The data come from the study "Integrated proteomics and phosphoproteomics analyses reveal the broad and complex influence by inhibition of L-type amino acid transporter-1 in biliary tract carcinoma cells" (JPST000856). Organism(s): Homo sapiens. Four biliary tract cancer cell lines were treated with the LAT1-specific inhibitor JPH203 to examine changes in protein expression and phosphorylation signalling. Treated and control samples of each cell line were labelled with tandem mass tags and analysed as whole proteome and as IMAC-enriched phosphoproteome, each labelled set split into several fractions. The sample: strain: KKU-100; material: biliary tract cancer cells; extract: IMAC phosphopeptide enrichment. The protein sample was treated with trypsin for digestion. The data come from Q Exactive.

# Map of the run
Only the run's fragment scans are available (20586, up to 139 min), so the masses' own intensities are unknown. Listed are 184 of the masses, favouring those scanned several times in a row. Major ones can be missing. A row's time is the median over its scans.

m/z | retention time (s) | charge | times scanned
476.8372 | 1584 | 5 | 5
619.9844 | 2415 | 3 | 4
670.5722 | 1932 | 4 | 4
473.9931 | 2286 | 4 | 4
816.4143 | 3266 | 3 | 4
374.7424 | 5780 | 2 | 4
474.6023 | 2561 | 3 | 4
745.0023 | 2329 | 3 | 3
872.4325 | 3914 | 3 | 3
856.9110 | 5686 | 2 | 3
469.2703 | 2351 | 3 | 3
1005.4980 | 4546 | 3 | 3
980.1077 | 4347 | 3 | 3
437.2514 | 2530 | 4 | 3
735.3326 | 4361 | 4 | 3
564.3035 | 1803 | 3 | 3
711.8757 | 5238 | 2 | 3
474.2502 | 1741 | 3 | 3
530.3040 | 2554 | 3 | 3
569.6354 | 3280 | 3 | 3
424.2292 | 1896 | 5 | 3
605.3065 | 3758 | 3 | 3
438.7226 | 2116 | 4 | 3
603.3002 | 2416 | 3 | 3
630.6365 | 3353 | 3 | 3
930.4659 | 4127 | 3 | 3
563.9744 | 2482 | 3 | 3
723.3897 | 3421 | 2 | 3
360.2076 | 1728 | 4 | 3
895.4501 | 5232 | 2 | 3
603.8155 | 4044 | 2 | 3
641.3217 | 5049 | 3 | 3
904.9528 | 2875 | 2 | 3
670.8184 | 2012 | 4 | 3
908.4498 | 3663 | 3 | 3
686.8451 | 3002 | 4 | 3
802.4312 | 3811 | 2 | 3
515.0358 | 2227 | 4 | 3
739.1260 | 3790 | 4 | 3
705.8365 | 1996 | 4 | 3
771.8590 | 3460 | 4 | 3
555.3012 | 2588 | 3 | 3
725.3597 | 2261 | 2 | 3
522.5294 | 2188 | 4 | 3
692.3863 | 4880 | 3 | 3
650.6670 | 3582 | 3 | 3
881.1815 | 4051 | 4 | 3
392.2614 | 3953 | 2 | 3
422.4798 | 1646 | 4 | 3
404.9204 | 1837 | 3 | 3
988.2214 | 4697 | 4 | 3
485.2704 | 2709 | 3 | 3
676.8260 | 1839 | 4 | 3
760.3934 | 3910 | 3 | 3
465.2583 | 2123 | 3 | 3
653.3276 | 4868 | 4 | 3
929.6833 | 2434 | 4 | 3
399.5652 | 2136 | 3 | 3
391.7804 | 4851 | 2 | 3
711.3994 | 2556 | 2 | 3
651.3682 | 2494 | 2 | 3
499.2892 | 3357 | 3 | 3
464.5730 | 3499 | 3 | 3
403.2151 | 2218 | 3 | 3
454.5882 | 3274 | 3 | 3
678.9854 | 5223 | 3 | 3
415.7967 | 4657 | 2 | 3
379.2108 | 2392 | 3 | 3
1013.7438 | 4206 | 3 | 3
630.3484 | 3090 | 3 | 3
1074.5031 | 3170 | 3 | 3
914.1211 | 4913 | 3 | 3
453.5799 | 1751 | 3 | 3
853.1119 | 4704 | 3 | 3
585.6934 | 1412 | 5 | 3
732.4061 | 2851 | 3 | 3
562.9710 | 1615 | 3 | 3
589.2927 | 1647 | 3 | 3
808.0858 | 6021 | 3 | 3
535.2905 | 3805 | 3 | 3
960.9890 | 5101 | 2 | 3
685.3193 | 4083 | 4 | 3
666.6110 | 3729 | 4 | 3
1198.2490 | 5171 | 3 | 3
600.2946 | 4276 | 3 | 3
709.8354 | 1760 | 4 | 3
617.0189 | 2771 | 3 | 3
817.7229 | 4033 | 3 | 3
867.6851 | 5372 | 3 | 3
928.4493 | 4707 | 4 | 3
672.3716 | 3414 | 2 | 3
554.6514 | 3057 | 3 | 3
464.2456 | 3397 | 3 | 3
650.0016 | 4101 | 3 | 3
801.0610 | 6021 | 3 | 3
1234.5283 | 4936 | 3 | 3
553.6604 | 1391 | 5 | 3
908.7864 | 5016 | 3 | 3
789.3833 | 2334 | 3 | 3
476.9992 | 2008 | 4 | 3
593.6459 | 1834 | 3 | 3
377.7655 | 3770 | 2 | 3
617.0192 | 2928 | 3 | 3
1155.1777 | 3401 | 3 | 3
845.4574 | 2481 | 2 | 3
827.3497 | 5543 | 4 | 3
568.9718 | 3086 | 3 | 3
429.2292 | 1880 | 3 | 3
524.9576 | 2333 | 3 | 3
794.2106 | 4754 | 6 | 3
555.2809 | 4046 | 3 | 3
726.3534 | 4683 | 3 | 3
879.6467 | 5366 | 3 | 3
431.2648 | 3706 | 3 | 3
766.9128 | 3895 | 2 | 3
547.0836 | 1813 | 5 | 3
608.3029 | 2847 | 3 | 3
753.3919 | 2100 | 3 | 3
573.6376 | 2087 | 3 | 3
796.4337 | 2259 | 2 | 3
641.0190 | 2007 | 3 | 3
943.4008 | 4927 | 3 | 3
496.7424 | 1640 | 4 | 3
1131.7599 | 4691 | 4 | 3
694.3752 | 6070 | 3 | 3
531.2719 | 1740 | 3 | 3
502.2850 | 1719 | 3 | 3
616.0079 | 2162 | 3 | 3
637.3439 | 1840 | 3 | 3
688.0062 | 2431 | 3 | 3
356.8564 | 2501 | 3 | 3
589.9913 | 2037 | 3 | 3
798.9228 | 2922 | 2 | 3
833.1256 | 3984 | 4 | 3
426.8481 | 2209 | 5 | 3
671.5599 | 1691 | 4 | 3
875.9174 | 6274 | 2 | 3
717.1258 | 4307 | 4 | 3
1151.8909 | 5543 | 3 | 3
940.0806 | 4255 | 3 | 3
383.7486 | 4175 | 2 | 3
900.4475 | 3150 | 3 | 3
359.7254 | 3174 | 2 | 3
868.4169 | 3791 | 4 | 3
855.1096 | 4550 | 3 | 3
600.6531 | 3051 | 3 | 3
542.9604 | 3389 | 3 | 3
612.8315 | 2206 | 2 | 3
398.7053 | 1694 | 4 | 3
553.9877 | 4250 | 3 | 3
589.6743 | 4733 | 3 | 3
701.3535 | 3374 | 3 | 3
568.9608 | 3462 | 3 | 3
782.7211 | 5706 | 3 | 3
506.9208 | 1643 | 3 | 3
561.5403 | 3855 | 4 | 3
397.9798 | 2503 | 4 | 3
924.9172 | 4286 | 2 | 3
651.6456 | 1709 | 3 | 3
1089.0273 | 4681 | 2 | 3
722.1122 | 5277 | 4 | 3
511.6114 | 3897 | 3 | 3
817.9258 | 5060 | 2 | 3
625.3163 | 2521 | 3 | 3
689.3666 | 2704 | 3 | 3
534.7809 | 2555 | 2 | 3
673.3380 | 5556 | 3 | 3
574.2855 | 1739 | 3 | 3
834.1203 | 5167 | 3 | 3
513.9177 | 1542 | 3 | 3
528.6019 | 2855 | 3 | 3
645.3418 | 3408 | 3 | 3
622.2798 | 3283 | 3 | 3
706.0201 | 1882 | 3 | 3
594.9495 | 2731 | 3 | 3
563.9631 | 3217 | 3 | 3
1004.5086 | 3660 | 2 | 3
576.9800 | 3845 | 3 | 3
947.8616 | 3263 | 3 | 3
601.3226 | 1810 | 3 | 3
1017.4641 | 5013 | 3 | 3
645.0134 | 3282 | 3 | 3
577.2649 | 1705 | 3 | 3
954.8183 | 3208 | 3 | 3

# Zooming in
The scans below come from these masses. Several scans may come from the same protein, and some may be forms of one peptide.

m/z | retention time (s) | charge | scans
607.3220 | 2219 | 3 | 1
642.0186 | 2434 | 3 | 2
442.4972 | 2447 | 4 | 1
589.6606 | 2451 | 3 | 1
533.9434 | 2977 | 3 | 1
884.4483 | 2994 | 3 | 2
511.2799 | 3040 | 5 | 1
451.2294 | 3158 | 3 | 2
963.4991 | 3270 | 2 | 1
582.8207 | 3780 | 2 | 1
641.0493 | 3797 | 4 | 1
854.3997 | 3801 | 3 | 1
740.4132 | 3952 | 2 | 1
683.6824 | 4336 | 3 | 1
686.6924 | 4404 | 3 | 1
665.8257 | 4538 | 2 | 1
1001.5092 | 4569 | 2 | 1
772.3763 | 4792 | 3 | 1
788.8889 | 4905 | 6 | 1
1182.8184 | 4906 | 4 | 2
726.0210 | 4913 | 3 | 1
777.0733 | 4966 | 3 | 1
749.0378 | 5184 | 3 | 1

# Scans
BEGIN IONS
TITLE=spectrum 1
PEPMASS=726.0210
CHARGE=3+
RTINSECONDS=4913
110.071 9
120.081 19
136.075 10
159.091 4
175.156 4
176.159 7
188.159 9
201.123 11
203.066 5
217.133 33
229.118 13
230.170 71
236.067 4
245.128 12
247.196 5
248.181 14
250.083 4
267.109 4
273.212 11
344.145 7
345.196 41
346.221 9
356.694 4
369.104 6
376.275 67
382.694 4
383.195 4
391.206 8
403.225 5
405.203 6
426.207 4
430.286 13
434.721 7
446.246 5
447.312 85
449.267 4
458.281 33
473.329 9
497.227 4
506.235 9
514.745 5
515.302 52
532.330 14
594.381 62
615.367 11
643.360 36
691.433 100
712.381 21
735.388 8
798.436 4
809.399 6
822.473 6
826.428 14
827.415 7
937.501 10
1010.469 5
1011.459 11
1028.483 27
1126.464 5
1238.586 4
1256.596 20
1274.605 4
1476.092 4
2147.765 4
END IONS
What it could be:
#1 [TMT6plex]-DLGQS[Phospho]NSDLDMPFAK[TMT6plex] (0.90)
#2 [TMT6plex]-DLGQSNS[Phospho]DLDMPFAK[TMT6plex] (0.05)
The peaks do not settle the modification site.
Assigned peaks, taking the likeliest candidate: 376.275 = y1, 447.312 = y2, 594.381 = y3, 691.433 = y4, 346.221 = y4^2, 822.473 = y5, 937.501 = y6, 345.196 = b1, 458.281 = b2, 515.302 = b3, 643.360 = b4, 1126.464 = b8, 403.225 = y5-NH3^2, 712.381 = b5-H3PO4, 826.428 = b6-H3PO4, 1028.483 = b8-H3PO4, 1256.596 = b10-H3PO4, 430.286 = a2, 615.367 = a4, 201.123 = int(DL-CO), 203.066 = int(SD), 217.133 = int(PF-CO), 229.118 = int(DL), 245.128 = int(PF), 344.145 = int(DLD), 120.081 = imm(F), 230.170 = whole tag

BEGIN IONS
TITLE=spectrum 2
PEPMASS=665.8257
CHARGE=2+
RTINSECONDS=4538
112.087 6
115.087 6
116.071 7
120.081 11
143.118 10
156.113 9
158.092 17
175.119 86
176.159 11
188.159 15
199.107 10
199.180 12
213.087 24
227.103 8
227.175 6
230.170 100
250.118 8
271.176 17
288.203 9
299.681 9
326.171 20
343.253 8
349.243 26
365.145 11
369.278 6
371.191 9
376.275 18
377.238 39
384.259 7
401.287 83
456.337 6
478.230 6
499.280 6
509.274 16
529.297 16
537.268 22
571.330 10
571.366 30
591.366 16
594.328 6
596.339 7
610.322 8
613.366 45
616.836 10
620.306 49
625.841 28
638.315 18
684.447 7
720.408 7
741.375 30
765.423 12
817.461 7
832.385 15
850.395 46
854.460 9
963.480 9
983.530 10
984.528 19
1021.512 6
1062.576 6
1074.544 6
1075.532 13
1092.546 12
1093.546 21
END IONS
What it could be:
#1 [TMT6plex]-FC[Carbamidomethyl]T[Phospho]PDLLR (0.99)
Assigned peaks: 175.119 = y1, 288.203 = y2, 401.287 = y3, 613.366 = y5, 377.238 = b1, 537.268 = b2, 158.092 = y1-NH3, 271.176 = y2-NH3, 384.259 = y3-NH3, 596.339 = y5-NH3, 620.306 = b3-H3PO4, 832.385 = b5-H3PO4, 349.243 = a1, 509.274 = a2, 616.836 = precursor-H3PO4^2, 199.180 = int(LL-CO), 213.087 = int(PD), 227.175 = int(LL), 326.171 = int(PDL), 112.087 = imm(R-NH3), 120.081 = imm(F), 230.170 = whole tag

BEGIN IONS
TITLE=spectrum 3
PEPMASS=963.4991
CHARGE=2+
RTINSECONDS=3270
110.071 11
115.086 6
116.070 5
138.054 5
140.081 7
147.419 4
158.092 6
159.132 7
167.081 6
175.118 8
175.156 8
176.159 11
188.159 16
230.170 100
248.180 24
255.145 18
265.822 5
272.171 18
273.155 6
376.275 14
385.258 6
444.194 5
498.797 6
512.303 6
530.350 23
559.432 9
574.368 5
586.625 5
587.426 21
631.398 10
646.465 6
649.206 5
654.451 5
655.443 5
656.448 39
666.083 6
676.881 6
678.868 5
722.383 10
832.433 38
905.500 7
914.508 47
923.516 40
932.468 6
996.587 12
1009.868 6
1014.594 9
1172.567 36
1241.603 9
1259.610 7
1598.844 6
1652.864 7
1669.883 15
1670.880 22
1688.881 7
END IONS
What it could be:
#1 [TMT6plex]-K[TMT6plex]S[Phospho]PGADVTC[Carbamidomethyl]SLPR (0.99)
Assigned peaks: 175.118 = y1, 272.171 = y2, 385.258 = y3, 832.433 = y7, 1172.567 = y11, 587.426 = b1, 158.092 = y1-NH3, 255.145 = y2-NH3, 1241.603 = y12-H3PO4, 656.448 = b2-H3PO4, 996.587 = b6-H3PO4, 498.797 = b6-H3PO4^2, 678.868 = b9-H3PO4^2, 722.383 = b10-H3PO4^2, 559.432 = a1, 914.508 = precursor-H3PO4^2, 230.170 = whole tag

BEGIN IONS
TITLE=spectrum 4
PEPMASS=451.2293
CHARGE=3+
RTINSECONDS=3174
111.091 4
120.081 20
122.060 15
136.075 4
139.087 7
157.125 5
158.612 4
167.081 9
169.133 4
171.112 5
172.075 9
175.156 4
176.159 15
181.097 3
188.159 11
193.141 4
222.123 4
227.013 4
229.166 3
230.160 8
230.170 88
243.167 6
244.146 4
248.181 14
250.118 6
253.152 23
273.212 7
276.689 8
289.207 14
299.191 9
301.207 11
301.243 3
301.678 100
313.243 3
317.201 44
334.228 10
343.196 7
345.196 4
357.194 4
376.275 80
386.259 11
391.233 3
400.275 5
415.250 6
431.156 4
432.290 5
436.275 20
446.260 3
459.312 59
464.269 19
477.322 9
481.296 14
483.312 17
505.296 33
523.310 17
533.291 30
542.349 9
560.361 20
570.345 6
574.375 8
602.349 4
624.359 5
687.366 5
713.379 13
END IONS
What it could be:
#1 [TMT6plex]-SFS[Phospho]PTM[Oxidation]K[TMT6plex] (0.99)
Assigned peaks: 376.275 = y1, 523.310 = y2, 624.359 = y3, 317.201 = b1, 464.269 = b2, 459.312 = y2-CH4SO, 505.296 = y2-H2O, 560.361 = y3-CH4SO, 446.260 = b2-H2O, 533.291 = b3-H3PO4, 289.207 = a1, 436.275 = a2, 120.081 = imm(F), 230.170 = whole tag

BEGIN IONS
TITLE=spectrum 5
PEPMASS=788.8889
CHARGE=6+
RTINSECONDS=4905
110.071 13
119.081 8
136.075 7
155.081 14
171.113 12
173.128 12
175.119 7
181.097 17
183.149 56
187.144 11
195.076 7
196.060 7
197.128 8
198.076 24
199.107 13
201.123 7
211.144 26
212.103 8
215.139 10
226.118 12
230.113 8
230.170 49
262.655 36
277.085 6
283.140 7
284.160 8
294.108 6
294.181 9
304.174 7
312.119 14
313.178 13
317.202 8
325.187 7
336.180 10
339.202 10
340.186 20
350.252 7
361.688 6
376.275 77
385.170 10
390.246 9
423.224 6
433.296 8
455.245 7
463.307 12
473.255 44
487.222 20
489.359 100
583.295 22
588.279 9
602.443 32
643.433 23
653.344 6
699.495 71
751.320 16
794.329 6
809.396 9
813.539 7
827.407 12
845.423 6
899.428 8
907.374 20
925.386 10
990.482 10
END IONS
What it could be: none found

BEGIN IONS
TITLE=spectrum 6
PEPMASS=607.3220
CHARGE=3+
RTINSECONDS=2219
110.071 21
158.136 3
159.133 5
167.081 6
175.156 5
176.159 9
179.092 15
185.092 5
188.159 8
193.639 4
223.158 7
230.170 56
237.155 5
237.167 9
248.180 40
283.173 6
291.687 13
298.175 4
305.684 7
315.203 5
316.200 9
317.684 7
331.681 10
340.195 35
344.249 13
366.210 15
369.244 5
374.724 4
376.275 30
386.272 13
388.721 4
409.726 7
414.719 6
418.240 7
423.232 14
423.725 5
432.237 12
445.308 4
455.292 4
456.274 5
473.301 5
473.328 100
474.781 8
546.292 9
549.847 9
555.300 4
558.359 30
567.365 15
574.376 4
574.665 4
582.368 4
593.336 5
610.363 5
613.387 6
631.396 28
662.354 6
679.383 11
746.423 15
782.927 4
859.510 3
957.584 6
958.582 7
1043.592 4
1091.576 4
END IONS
What it could be:
#1 [TMT6plex]-RSHS[Phospho]PSIDGTPK[TMT6plex] (0.99)
Assigned peaks: 376.275 = y1, 473.328 = y2, 237.167 = y2^2, 574.376 = y3, 631.396 = y4, 316.200 = y4^2, 746.423 = y5, 859.510 = y6, 1043.592 = y8, 386.272 = b1, 193.639 = b1^2, 473.301 = b2, 237.155 = b2^2, 610.363 = b3, 305.684 = b3^2, 613.387 = y4-H2O, 455.292 = b2-H2O, 456.274 = b2-NH3, 593.336 = b3-NH3, 679.383 = b4-H3PO4, 340.195 = b4-H3PO4^2, 388.721 = b5-H3PO4^2, 432.237 = b6-H3PO4^2, 1091.576 = b8-H3PO4, 546.292 = b8-H3PO4^2, 445.308 = a2, 582.368 = a3, 574.665 = precursor-H3PO4^3, 167.081 = int(PS-H2O), 185.092 = int(PS), 298.175 = int(PSI), 110.071 = imm(H), 230.170 = whole tag

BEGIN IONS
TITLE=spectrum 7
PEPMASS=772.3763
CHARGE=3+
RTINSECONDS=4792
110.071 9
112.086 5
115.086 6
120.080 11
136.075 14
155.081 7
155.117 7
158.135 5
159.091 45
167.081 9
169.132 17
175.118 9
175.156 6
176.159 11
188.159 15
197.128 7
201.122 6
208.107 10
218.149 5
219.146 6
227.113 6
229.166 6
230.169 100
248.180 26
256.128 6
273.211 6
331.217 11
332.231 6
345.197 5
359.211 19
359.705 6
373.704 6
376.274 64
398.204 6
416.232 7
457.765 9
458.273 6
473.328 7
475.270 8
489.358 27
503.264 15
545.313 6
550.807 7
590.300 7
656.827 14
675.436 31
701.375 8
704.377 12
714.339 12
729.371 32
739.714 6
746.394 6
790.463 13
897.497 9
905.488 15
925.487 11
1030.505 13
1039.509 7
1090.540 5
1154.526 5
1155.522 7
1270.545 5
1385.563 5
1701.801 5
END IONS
What it could be:
#1 [TMT6plex]-EGSSRPVWS[Phospho]DDDWLK[TMT6plex] (0.99)
Assigned peaks: 376.274 = y1, 489.358 = y2, 675.436 = y3, 790.463 = y4, 905.488 = y5, 359.211 = b1, 416.232 = b2, 503.264 = b3, 590.300 = b4, 746.394 = b5, 373.704 = b5^2, 729.371 = b5-NH3, 925.487 = b7-NH3, 656.827 = b10-H3PO4^2, 714.339 = b11-H3PO4^2, 331.217 = a1, 475.270 = a3, 739.714 = precursor-H3PO4^3, 169.132 = int(PV-CO), 197.128 = int(PV), 112.086 = imm(R-NH3), 159.091 = imm(W), 230.169 = whole tag

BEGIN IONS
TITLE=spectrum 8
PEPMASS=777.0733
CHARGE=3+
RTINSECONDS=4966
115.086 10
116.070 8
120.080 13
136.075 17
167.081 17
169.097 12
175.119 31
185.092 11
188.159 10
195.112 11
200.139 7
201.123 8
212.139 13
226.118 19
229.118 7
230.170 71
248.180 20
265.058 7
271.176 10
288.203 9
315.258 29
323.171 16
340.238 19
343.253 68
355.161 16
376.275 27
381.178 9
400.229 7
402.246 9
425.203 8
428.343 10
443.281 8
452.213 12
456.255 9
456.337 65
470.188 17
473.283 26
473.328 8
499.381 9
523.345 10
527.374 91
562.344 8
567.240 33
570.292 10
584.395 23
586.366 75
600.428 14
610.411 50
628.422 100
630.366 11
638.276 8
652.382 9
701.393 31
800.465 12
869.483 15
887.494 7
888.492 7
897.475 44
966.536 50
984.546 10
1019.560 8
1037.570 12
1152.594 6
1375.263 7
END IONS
What it could be:
#1 [TMT6plex]-ILATPPQEDAPS[Phospho]VDIANIR (0.99)
Assigned peaks: 175.119 = y1, 288.203 = y2, 402.246 = y3, 473.283 = y4, 586.366 = y5, 701.393 = y6, 800.465 = y7, 343.253 = b1, 456.337 = b2, 527.374 = b3, 628.422 = b4, 271.176 = y2-NH3, 456.255 = y4-NH3, 869.483 = y8-H3PO4, 966.536 = y9-H3PO4, 1037.570 = y10-H3PO4, 1152.594 = y11-H3PO4, 610.411 = b4-H2O, 315.258 = a1, 428.343 = a2, 499.381 = a3, 600.428 = a4, 169.097 = int(AP), 195.112 = int(PP), 201.123 = int(DI-CO), 226.118 = int(PQ), 229.118 = int(DI), 265.058 = int(PS[Phospho]), 323.171 = int(PPQ), 355.161 = int(PQE), 452.213 = int(PPQE), 470.188 = int(PQED), 567.240 = int(PPQED), 638.276 = int(PPQEDA), 230.170 = whole tag

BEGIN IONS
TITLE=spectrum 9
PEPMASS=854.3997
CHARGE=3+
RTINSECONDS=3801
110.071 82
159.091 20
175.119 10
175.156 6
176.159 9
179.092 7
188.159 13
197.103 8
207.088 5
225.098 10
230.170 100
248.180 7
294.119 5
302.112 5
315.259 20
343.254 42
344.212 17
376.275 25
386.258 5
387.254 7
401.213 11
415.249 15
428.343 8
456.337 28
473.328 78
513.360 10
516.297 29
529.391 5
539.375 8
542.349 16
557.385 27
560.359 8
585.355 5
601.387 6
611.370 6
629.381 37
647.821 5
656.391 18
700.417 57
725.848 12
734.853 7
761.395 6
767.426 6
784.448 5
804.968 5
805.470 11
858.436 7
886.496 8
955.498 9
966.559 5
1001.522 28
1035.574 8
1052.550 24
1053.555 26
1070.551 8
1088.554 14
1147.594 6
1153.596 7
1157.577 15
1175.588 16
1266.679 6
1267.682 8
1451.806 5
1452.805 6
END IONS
What it could be:
#1 [TMT6plex]-NATLAWDSSHS[Phospho]SIQNS[Phospho]PK[TMT6plex] (0.50)
#2 [TMT6plex]-NATLAWDSSHSS[Phospho]IQNS[Phospho]PK[TMT6plex] (0.45)
The peaks do not settle the modification site.
Assigned peaks, taking the likeliest candidate: 376.275 = y1, 473.328 = y2, 344.212 = b1, 415.249 = b2, 516.297 = b3, 629.381 = b4, 700.417 = b5, 886.496 = b6, 1001.522 = b7, 1088.554 = b8, 1175.588 = b9, 542.349 = y3-H3PO4, 656.391 = y4-H3PO4, 784.448 = y5-H3PO4, 611.370 = b4-H2O, 1070.551 = b8-H2O, 1157.577 = b9-H2O, 647.821 = b10-H2O^2, 734.853 = b12-H3PO4^2, 387.254 = a2, 601.387 = a4, 1147.594 = a9, 197.103 = int(SH-CO), 207.088 = int(SH-H2O), 225.098 = int(SH), 302.112 = int(WD), 110.071 = imm(H), 159.091 = imm(W), 230.170 = whole tag

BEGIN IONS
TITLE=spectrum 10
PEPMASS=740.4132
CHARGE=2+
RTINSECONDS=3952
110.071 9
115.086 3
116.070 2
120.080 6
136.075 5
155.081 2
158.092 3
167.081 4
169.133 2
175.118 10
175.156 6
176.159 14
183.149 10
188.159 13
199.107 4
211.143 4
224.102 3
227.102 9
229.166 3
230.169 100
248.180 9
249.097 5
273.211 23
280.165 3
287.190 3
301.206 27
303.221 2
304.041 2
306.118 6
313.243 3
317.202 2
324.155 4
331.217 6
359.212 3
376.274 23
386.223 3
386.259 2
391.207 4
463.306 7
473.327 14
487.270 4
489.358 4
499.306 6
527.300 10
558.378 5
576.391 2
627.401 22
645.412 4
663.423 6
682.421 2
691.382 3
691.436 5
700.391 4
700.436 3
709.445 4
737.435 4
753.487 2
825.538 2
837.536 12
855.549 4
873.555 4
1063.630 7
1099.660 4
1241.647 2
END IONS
What it could be:
#1 [TMT6plex]-APEPLS[Phospho]SLK[TMT6plex] (0.80)
#2 [TMT6plex]-APEPLSS[Phospho]LK[TMT6plex] (0.20)
The peaks do not settle the modification site.
Assigned peaks, taking the likeliest candidate: 376.274 = y1, 489.358 = y2, 576.391 = y3, 301.206 = b1, 527.300 = b3, 737.435 = b5, 558.378 = y3-H2O, 645.412 = y4-H3PO4, 855.549 = y6-H3PO4, 273.211 = a1, 499.306 = a3, 709.445 = a5, 324.155 = int(PEP), 230.169 = whole tag

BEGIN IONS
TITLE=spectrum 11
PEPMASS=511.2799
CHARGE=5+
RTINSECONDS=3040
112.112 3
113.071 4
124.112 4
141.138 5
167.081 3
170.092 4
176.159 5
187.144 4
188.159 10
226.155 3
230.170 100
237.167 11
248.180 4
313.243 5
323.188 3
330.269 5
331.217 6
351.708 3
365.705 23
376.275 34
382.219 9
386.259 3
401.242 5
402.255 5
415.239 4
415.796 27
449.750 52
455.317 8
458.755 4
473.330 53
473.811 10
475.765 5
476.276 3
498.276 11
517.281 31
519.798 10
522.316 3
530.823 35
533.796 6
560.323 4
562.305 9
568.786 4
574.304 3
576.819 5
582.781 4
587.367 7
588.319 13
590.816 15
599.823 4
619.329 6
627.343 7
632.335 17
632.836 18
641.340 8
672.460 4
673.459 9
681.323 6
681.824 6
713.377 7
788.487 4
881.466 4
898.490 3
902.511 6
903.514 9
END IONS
What it could be:
#1 [TMT6plex]-TADGRVS[Phospho]PAGGTLDDK[TMT6plex]PK[TMT6plex] (0.99)
Assigned peaks: 376.275 = y1, 473.330 = y2, 237.167 = y2^2, 415.796 = y3^2, 530.823 = y5^2, 587.367 = y6^2, 331.217 = b1, 402.255 = b2, 517.281 = b3, 574.304 = b4, 365.705 = b5^2, 415.239 = b6^2, 582.781 = b9^2, 455.317 = y2-H2O, 713.377 = b5-NH3, 898.490 = b7-H3PO4, 449.750 = b7-H3PO4^2, 498.276 = b8-H3PO4^2, 533.796 = b9-H3PO4^2, 562.305 = b10-H3PO4^2, 590.816 = b11-H3PO4^2, 641.340 = b12-H3PO4^2, 681.323 = b12-H2O^2, 588.319 = int(DDK[TMT6plex]), 230.170 = whole tag, 681.824 = b12-H2O^2 isotope

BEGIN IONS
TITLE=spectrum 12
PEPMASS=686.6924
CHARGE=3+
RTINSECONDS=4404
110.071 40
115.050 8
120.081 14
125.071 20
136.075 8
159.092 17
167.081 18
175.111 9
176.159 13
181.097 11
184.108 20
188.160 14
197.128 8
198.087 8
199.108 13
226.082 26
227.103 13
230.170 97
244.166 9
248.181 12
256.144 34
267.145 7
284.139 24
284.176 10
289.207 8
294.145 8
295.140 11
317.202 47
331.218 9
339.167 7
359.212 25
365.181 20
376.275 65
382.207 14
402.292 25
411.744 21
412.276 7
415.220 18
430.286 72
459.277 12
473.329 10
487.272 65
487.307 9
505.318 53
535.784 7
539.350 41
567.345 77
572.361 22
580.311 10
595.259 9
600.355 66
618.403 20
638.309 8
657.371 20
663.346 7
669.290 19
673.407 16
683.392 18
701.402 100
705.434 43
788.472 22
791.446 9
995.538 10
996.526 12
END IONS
What it could be:
#1 [TMT6plex]-EQLTPS[Phospho]QIM[Oxidation]SLEK[TMT6plex] (0.95)
Assigned peaks: 376.275 = y1, 505.318 = y2, 618.403 = y3, 705.434 = y4, 359.212 = b1, 487.272 = b2, 600.355 = b3, 701.402 = b4, 487.307 = y2-H2O, 788.472 = y5-CH4SO, 683.392 = b4-H2O, 995.538 = b7-H3PO4, 331.218 = a1, 459.277 = a2, 572.361 = a3, 673.407 = a4, 230.170 = whole tag

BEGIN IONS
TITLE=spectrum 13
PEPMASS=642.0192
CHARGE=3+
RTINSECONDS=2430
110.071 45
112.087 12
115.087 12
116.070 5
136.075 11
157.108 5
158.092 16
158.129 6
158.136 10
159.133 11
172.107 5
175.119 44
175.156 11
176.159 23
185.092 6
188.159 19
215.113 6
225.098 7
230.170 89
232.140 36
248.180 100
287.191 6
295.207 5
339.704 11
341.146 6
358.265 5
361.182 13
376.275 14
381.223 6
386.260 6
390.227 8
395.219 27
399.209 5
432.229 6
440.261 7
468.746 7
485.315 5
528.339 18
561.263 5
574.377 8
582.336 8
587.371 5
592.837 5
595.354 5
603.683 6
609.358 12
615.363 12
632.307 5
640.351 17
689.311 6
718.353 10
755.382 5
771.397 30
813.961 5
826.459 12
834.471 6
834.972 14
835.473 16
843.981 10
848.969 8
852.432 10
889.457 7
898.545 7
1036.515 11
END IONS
What it could be:
#1 [TMT6plex]-GVSRK[TMT6plex]S[Phospho]PLAEEGR (0.75)
#2 [TMT6plex]-GVS[Phospho]RK[TMT6plex]SPLAEEGR (0.20)
The peaks do not settle the modification site.
Assigned peaks, taking the likeliest candidate: 175.119 = y1, 232.140 = y2, 361.182 = y3, 561.263 = y5, 771.397 = y7, 287.191 = b1, 386.260 = b2, 157.108 = y1-H2O, 158.092 = y1-NH3, 215.113 = y2-NH3, 485.315 = b5-NH3^2, 528.339 = b6-H3PO4^2, 358.265 = a2, 609.358 = precursor-H3PO4^3, 112.087 = imm(R-NH3), 230.170 = whole tag

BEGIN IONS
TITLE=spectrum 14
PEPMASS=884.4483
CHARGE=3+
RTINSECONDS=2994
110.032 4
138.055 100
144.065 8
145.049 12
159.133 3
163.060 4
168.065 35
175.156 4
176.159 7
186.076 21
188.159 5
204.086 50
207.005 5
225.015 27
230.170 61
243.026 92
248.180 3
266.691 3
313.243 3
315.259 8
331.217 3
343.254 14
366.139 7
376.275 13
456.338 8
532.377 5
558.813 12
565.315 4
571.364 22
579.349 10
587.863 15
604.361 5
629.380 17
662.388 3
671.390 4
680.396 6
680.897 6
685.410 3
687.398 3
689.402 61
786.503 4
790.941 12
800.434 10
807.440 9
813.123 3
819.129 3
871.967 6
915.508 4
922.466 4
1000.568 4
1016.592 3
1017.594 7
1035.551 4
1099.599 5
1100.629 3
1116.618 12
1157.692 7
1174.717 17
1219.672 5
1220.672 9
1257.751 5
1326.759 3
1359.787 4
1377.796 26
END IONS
What it could be:
#1 [TMT6plex]-TS[Phospho]SK[TMT6plex]ESS[Phospho]PIPSPTSDRK[TMT6plex] (0.25)
#2 [TMT6plex]-TS[Phospho]SK[TMT6plex]ES[Phospho]SPIPSPTSDRK[TMT6plex] (0.15)
#3 [TMT6plex]-TSS[Phospho]K[TMT6plex]ESS[Phospho]PIPSPTSDRK[TMT6plex] (0.15)
#4 [TMT6plex]-TSSK[TMT6plex]ES[Phospho]S[Phospho]PIPSPTSDRK[TMT6plex] (0.15)
The peaks do not settle the modification site.
Assigned peaks, taking the likeliest candidate: 376.275 = y1, 532.377 = y2, 266.691 = y2^2, 1116.618 = y8, 558.813 = y8^2, 1326.759 = y10, 331.217 = b1, 915.508 = y6-NH3, 1099.599 = y8-NH3, 230.170 = whole tag

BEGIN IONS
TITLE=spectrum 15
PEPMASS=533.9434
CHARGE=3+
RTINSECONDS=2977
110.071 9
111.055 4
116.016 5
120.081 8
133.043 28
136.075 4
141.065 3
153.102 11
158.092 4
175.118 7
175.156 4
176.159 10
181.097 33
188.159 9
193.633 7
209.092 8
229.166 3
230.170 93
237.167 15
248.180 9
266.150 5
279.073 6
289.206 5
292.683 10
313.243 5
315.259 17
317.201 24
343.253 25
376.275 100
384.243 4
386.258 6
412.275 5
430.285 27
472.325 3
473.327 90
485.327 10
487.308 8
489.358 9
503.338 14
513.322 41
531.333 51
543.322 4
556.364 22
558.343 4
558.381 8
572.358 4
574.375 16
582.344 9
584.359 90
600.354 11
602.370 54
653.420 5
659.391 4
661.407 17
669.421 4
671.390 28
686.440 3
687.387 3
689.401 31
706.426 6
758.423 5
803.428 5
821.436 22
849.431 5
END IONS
What it could be:
#1 [TMT6plex]-LSTASC[Carbamidomethyl]PT[Phospho]PK[TMT6plex] (0.99)
Assigned peaks: 376.275 = y1, 473.327 = y2, 237.167 = y2^2, 343.253 = b1, 430.285 = b2, 531.333 = b3, 602.370 = b4, 689.401 = b5, 849.431 = b6, 556.364 = y3-H3PO4, 653.420 = y4-H3PO4, 412.275 = b2-H2O, 513.322 = b3-H2O, 584.359 = b4-H2O, 671.390 = b5-H2O, 315.259 = a1, 503.338 = a3, 574.375 = a4, 661.407 = a5, 821.436 = a6, 279.073 = int(PT[Phospho]), 133.043 = imm(C(cam)), 230.170 = whole tag

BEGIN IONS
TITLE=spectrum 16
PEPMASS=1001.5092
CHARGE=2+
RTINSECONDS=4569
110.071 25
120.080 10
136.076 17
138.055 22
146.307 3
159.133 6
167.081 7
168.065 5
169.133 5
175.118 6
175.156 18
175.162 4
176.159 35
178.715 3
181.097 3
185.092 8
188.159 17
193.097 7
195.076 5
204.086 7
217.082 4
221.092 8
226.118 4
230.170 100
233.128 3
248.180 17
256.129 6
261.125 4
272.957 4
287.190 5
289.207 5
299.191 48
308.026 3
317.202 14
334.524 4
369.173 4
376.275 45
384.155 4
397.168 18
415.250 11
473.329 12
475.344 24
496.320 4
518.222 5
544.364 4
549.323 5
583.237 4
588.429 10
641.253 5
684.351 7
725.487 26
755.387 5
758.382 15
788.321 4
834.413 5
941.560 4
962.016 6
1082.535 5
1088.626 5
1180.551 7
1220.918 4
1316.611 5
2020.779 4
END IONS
What it could be:
#1 [TMT6plex]-S[Phospho]PYQEFTDHLVK[TMT6plex] (0.99)
Assigned peaks: 376.275 = y1, 475.344 = y2, 588.429 = y3, 725.487 = y4, 941.560 = y6, 1088.626 = y7, 397.168 = b1, 1316.611 = b9-H3PO4, 369.173 = a1, 518.222 = int(PYQE), 110.071 = imm(H), 120.080 = imm(F), 136.076 = imm(Y), 230.170 = whole tag

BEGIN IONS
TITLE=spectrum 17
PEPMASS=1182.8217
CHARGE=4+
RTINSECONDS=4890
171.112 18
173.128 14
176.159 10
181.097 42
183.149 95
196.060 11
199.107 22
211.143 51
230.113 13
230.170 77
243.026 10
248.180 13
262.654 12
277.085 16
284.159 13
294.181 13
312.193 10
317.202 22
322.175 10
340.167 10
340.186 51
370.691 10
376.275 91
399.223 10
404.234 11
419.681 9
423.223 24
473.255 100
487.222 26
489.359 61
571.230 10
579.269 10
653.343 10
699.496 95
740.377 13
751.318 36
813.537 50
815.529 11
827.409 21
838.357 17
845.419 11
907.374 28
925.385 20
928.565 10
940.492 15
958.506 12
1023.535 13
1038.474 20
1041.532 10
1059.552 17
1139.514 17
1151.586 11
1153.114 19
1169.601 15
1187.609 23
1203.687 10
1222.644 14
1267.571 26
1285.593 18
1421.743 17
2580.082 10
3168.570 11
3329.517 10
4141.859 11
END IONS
What it could be:
#1 [TMT6plex]-SSS[Phospho]PTSSLTQPIEM[Oxidation]PTLSSS[Phospho]PTEERPTVGPGQQDNPLLK[TMT6plex] (0.50)
#2 [TMT6plex]-SSS[Phospho]PTSSLTQPIEM[Oxidation]PTLS[Phospho]SSPTEERPTVGPGQQDNPLLK[TMT6plex] (0.15)
#3 [TMT6plex]-SSS[Phospho]PTSSLTQPIEM[Oxidation]PTLSS[Phospho]SPTEERPTVGPGQQDNPLLK[TMT6plex] (0.10)
#4 [TMT6plex]-SSS[Phospho]PTSSLTQPIEM[Oxidation]PT[Phospho]LSSSPTEERPTVGPGQQDNPLLK[TMT6plex] (0.10)
The peaks do not settle the modification site.
Assigned peaks, taking the likeliest candidate: 376.275 = y1, 489.359 = y2, 699.496 = y4, 813.537 = y5, 928.565 = y6, 1153.114 = y19^2, 317.202 = b1, 404.234 = b2, 571.230 = b3, 1285.593 = b10, 473.255 = b3-H3PO4, 751.318 = b5-H2O, 838.357 = b6-H2O, 845.419 = b7-H3PO4, 925.385 = b7-H2O, 958.506 = b8-H3PO4, 1038.474 = b8-H2O, 1059.552 = b9-H3PO4, 1139.514 = b9-H2O, 1187.609 = b10-H3PO4, 1267.571 = b10-H2O, 171.112 = int(PT-CO), 181.097 = int(PT-H2O), 183.149 = int(PI-CO), 199.107 = int(PT), 211.143 = int(PI), 230.113 = int(TQ), 277.085 = int(EM[Oxidation]), 294.181 = int(PTL-H2O), 312.193 = int(PTL), 322.175 = int(PIE-H2O), 340.186 = int(PIE), 399.223 = int(PTLS), 487.222 = int(PIEM[Oxidation]), 230.170 = whole tag

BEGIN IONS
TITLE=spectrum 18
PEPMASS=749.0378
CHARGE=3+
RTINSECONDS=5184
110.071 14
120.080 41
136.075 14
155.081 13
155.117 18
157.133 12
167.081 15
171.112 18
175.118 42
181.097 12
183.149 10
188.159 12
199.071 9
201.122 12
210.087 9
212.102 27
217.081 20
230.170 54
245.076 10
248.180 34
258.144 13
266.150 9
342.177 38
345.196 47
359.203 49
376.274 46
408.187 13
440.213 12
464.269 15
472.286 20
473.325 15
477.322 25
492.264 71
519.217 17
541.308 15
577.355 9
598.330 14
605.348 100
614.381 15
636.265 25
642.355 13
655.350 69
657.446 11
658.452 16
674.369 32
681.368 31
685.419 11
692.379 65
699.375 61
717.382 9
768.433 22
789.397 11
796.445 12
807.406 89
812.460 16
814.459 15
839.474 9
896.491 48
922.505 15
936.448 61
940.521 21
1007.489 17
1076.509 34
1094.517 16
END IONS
What it could be:
#1 [TMT6plex]-DFLSN[Deamidated]EAS[Phospho]LGAIGTSLPSR (0.90)
Assigned peaks: 175.118 = y1, 359.203 = y3, 472.286 = y4, 717.382 = y7, 345.196 = b1, 492.264 = b2, 605.348 = b3, 692.379 = b4, 807.406 = b5, 936.448 = b6, 1007.489 = b7, 342.177 = y3-NH3, 541.308 = y5-H2O, 642.355 = y6-H2O, 699.375 = y7-H2O, 812.460 = y8-H2O, 940.521 = y10-H2O, 674.369 = b4-H2O, 789.397 = b5-H2O, 1076.509 = b8-H3PO4, 464.269 = a2, 577.355 = a3, 171.112 = int(LG), 201.122 = int(LS), 217.081 = int(N[Deamidated]E-CO), 245.076 = int(N[Deamidated]E), 120.080 = imm(F), 230.170 = whole tag

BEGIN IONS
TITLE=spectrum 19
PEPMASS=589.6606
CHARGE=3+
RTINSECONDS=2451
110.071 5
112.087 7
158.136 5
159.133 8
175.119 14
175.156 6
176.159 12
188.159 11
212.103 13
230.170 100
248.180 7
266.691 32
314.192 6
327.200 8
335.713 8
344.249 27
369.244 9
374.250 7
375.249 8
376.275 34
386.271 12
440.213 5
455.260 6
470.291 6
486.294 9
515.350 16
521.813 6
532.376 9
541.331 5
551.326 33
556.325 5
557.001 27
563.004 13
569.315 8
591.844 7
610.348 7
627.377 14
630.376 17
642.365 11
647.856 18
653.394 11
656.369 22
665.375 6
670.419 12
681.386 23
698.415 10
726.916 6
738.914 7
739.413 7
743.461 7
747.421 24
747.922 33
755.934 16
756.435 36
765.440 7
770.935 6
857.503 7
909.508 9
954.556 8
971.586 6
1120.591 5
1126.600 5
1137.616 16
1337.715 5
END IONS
What it could be:
#1 [TMT6plex]-RTAS[Phospho]APNLDRK[TMT6plex] (0.99)
Assigned peaks: 376.275 = y1, 532.376 = y2, 266.691 = y2^2, 971.586 = y6, 486.294 = y6^2, 521.813 = y7^2, 386.271 = b1, 515.350 = y2-NH3, 630.376 = y3-NH3, 743.461 = y4-NH3, 857.503 = y5-NH3, 954.556 = y6-NH3, 556.325 = y8-H3PO4^2, 591.844 = y9-H3PO4^2, 642.365 = y10-H3PO4^2, 470.291 = b2-NH3, 541.331 = b3-NH3, 627.377 = b4-H3PO4, 314.192 = b4-H3PO4^2, 698.415 = b5-H3PO4, 909.508 = b7-H3PO4, 455.260 = b7-H3PO4^2, 1137.616 = b9-H3PO4, 569.315 = b9-H3PO4^2, 557.001 = precursor-H3PO4^3, 440.213 = int(PNLD), 112.087 = imm(R-NH3), 230.170 = whole tag

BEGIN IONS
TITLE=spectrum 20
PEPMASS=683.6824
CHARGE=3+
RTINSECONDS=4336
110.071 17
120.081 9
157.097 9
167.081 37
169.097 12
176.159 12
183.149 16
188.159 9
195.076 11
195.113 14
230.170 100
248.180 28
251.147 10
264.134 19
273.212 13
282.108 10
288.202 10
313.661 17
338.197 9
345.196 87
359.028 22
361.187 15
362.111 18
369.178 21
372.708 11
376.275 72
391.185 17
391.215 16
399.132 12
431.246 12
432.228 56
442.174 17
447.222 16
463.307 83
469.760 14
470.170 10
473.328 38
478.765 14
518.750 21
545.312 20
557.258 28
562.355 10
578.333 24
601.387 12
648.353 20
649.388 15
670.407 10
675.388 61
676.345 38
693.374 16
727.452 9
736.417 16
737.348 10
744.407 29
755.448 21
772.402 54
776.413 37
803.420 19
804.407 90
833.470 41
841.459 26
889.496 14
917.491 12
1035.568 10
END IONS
What it could be:
#1 [TMT6plex]-NSPFQIPPPS[Phospho]PDSK[TMT6plex] (0.90)
Assigned peaks: 376.275 = y1, 463.307 = y2, 578.333 = y3, 675.388 = y4, 338.197 = y4^2, 518.750 = y7^2, 431.246 = b2, 803.420 = b5, 744.407 = y5-H3PO4, 372.708 = y5-H3PO4^2, 841.459 = y6-H3PO4, 469.760 = y7-H3PO4^2, 1035.568 = y8-H3PO4, 362.111 = int(PPS[Phospho]), 120.081 = imm(F), 230.170 = whole tag

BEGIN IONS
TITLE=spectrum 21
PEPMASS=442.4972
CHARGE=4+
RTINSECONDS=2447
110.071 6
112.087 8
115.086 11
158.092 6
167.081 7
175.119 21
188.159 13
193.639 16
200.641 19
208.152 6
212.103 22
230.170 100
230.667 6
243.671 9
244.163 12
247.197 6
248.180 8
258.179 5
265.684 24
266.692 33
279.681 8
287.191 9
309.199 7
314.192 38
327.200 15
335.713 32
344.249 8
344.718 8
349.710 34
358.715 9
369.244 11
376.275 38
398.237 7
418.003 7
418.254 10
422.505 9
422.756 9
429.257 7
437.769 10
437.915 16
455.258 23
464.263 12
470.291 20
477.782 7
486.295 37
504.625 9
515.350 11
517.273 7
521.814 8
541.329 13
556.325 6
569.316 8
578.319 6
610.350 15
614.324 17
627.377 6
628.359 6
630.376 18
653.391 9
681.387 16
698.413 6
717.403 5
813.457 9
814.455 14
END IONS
Same neutral mass as scan 19, in a different charge state and at about the same time. The peaks in common include that scan's y1, y2^2, y6^2 and y7^2.
What it could be:
#1 [TMT6plex]-RTAS[Phospho]APNLDRK[TMT6plex] (0.99)
Assigned peaks: 376.275 = y1, 266.692 = y2^2, 437.769 = y5^2, 486.295 = y6^2, 521.814 = y7^2, 193.639 = b1^2, 244.163 = b2^2, 279.681 = b3^2, 515.350 = y2-NH3, 258.179 = y2-NH3^2, 630.376 = y3-NH3, 429.257 = y5-NH3^2, 477.782 = y6-NH3^2, 556.325 = y8-H3PO4^2, 470.291 = b2-NH3, 541.329 = b3-NH3, 627.377 = b4-H3PO4, 314.192 = b4-H3PO4^2, 698.413 = b5-H3PO4, 349.710 = b5-H3PO4^2, 398.237 = b6-H3PO4^2, 455.258 = b7-H3PO4^2, 569.316 = b9-H3PO4^2, 418.003 = precursor-H3PO4^4, 212.103 = int(PN), 112.087 = imm(R-NH3), 230.170 = whole tag, 418.254 = precursor-H3PO4^4 isotope

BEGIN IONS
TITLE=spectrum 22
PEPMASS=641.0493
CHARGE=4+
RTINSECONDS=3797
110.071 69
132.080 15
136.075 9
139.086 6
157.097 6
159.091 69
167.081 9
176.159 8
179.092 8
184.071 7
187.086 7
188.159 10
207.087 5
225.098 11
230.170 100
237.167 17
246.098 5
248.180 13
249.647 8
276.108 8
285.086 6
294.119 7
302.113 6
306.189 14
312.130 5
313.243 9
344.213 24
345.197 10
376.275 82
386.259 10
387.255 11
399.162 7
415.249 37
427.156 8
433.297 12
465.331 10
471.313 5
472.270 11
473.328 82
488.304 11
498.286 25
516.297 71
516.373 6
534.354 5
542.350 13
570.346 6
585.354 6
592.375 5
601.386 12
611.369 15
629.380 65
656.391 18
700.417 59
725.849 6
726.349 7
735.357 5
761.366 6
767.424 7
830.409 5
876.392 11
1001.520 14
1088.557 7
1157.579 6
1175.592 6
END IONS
What it could be:
#1 [TMT6plex]-NATLAWDSSHSS[Phospho]IQNS[Phospho]PK[TMT6plex] (0.45)
#2 [TMT6plex]-NATLAWDSSHS[Phospho]SIQNS[Phospho]PK[TMT6plex] (0.45)
#3 [TMT6plex]-NATLAWDSS[Phospho]HSSIQNS[Phospho]PK[TMT6plex] (0.05)
The peaks do not settle the modification site.
Assigned peaks, taking the likeliest candidate: 376.275 = y1, 473.328 = y2, 237.167 = y2^2, 344.213 = b1, 415.249 = b2, 516.297 = b3, 629.380 = b4, 700.417 = b5, 1001.520 = b7, 1088.557 = b8, 1175.592 = b9, 542.350 = y3-H3PO4, 656.391 = y4-H3PO4, 498.286 = b3-H2O, 611.369 = b4-H2O, 1157.579 = b9-H2O, 387.255 = a2, 488.304 = a3, 601.386 = a4, 207.087 = int(SH-H2O), 225.098 = int(SH), 294.119 = int(SSH-H2O), 302.113 = int(WD), 312.130 = int(SSH), 399.162 = int(SSHS), 427.156 = int(DSSH), 110.071 = imm(H), 159.091 = imm(W), 230.170 = whole tag

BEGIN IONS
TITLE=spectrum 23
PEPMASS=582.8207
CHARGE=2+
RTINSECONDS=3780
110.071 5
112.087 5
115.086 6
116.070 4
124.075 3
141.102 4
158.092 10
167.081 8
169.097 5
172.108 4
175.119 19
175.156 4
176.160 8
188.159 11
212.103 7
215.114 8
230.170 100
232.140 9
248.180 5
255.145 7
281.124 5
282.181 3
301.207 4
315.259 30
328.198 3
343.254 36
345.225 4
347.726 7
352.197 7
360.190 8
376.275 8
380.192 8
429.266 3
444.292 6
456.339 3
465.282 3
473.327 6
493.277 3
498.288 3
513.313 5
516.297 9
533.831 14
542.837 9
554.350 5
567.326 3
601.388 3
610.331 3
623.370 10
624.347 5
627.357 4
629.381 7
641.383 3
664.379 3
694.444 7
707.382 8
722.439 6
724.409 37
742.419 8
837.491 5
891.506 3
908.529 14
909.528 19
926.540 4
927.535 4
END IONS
What it could be:
#1 [TMT6plex]-LPNS[Phospho]VLGR (0.99)
Assigned peaks: 175.119 = y1, 232.140 = y2, 345.225 = y3, 444.292 = y4, 343.254 = b1, 554.350 = b3, 158.092 = y1-NH3, 215.114 = y2-NH3, 328.198 = y3-NH3, 513.313 = y5-H3PO4, 627.357 = y6-H3PO4, 724.409 = y7-H3PO4, 623.370 = b4-H3PO4, 722.439 = b5-H3PO4, 315.259 = a1, 533.831 = precursor-H3PO4^2, 112.087 = imm(R-NH3), 230.170 = whole tag

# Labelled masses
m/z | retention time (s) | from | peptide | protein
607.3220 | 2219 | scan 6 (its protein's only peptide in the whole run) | [TMT6plex]-RSHS[Phospho]PSIDGTPK[TMT6plex] | PAPOLG (rests on one peptide)
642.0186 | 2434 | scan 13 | [TMT6plex]-GVSRK[TMT6plex]S[Phospho]PLAEEGR (site uncertain) | LARP6
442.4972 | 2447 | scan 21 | [TMT6plex]-RTAS[Phospho]APNLDRK[TMT6plex] | a variant or close relative of PPFIBP1
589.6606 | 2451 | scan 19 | [TMT6plex]-RTAS[Phospho]APNLDRK[TMT6plex] | a variant or close relative of PPFIBP1
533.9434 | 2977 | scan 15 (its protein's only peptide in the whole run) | [TMT6plex]-LSTASC[Carbamidomethyl]PT[Phospho]PK[TMT6plex] | GPHN (rests on one peptide)
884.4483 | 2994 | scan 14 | [TMT6plex]-TS[Phospho]SK[TMT6plex]ESS[Phospho]PIPSPTSDRK[TMT6plex] (only a guess) | SPTBN1, if the peptide is right
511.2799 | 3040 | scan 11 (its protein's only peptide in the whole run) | [TMT6plex]-TADGRVS[Phospho]PAGGTLDDK[TMT6plex]PK[TMT6plex] | BBX (rests on one peptide)
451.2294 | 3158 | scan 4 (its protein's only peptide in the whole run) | [TMT6plex]-SFS[Phospho]PTM[Oxidation]K[TMT6plex] | SBNO1 (rests on one peptide)
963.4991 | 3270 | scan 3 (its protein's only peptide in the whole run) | [TMT6plex]-K[TMT6plex]S[Phospho]PGADVTC[Carbamidomethyl]SLPR | ATG2B (rests on one peptide)
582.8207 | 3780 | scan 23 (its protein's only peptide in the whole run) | [TMT6plex]-LPNS[Phospho]VLGR | EHD2 (rests on one peptide)
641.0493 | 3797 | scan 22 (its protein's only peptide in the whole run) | [TMT6plex]-NATLAWDSSHSS[Phospho]IQNS[Phospho]PK[TMT6plex] (site uncertain) | ABCC5 (rests on one peptide)
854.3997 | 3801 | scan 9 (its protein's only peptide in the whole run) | [TMT6plex]-NATLAWDSSHS[Phospho]SIQNS[Phospho]PK[TMT6plex] (site uncertain) | ABCC5 (rests on one peptide)
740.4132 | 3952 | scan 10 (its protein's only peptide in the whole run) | [TMT6plex]-APEPLS[Phospho]SLK[TMT6plex] (site uncertain) | CNOT3 (rests on one peptide)
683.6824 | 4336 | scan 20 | [TMT6plex]-NSPFQIPPPS[Phospho]PDSK[TMT6plex] | PPFIBP1
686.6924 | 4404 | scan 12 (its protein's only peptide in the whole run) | [TMT6plex]-EQLTPS[Phospho]QIM[Oxidation]SLEK[TMT6plex] | TFAM (rests on one peptide)
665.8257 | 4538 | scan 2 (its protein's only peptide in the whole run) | [TMT6plex]-FC[Carbamidomethyl]T[Phospho]PDLLR | CFAP418 (rests on one peptide)
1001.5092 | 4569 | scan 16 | [TMT6plex]-S[Phospho]PYQEFTDHLVK[TMT6plex] | RPS2
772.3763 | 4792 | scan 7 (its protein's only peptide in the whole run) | [TMT6plex]-EGSSRPVWS[Phospho]DDDWLK[TMT6plex] | PPIE (rests on one peptide)
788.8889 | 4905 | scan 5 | unlabelled | -
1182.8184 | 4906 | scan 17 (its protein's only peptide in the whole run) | [TMT6plex]-SSS[Phospho]PTSSLTQPIEM[Oxidation]PTLSSS[Phospho]PTEERPTVGPGQQDNPLLK[TMT6plex] (site uncertain) | KDM3B (rests on one peptide)
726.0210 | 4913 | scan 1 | [TMT6plex]-DLGQS[Phospho]NSDLDMPFAK[TMT6plex] (site uncertain) | PPFIBP1
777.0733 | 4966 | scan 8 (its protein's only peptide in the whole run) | [TMT6plex]-ILATPPQEDAPS[Phospho]VDIANIR | TKT (rests on one peptide)
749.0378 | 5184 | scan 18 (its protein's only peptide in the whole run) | [TMT6plex]-DFLSN[Deamidated]EAS[Phospho]LGAIGTSLPSR | ANKIB1 (rests on one peptide)

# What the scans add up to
- Scans 1, 19, 20 and 21: 3 peptides of Liprin-beta-1 (PPFIBP1, Q86W92) or of its close relatives.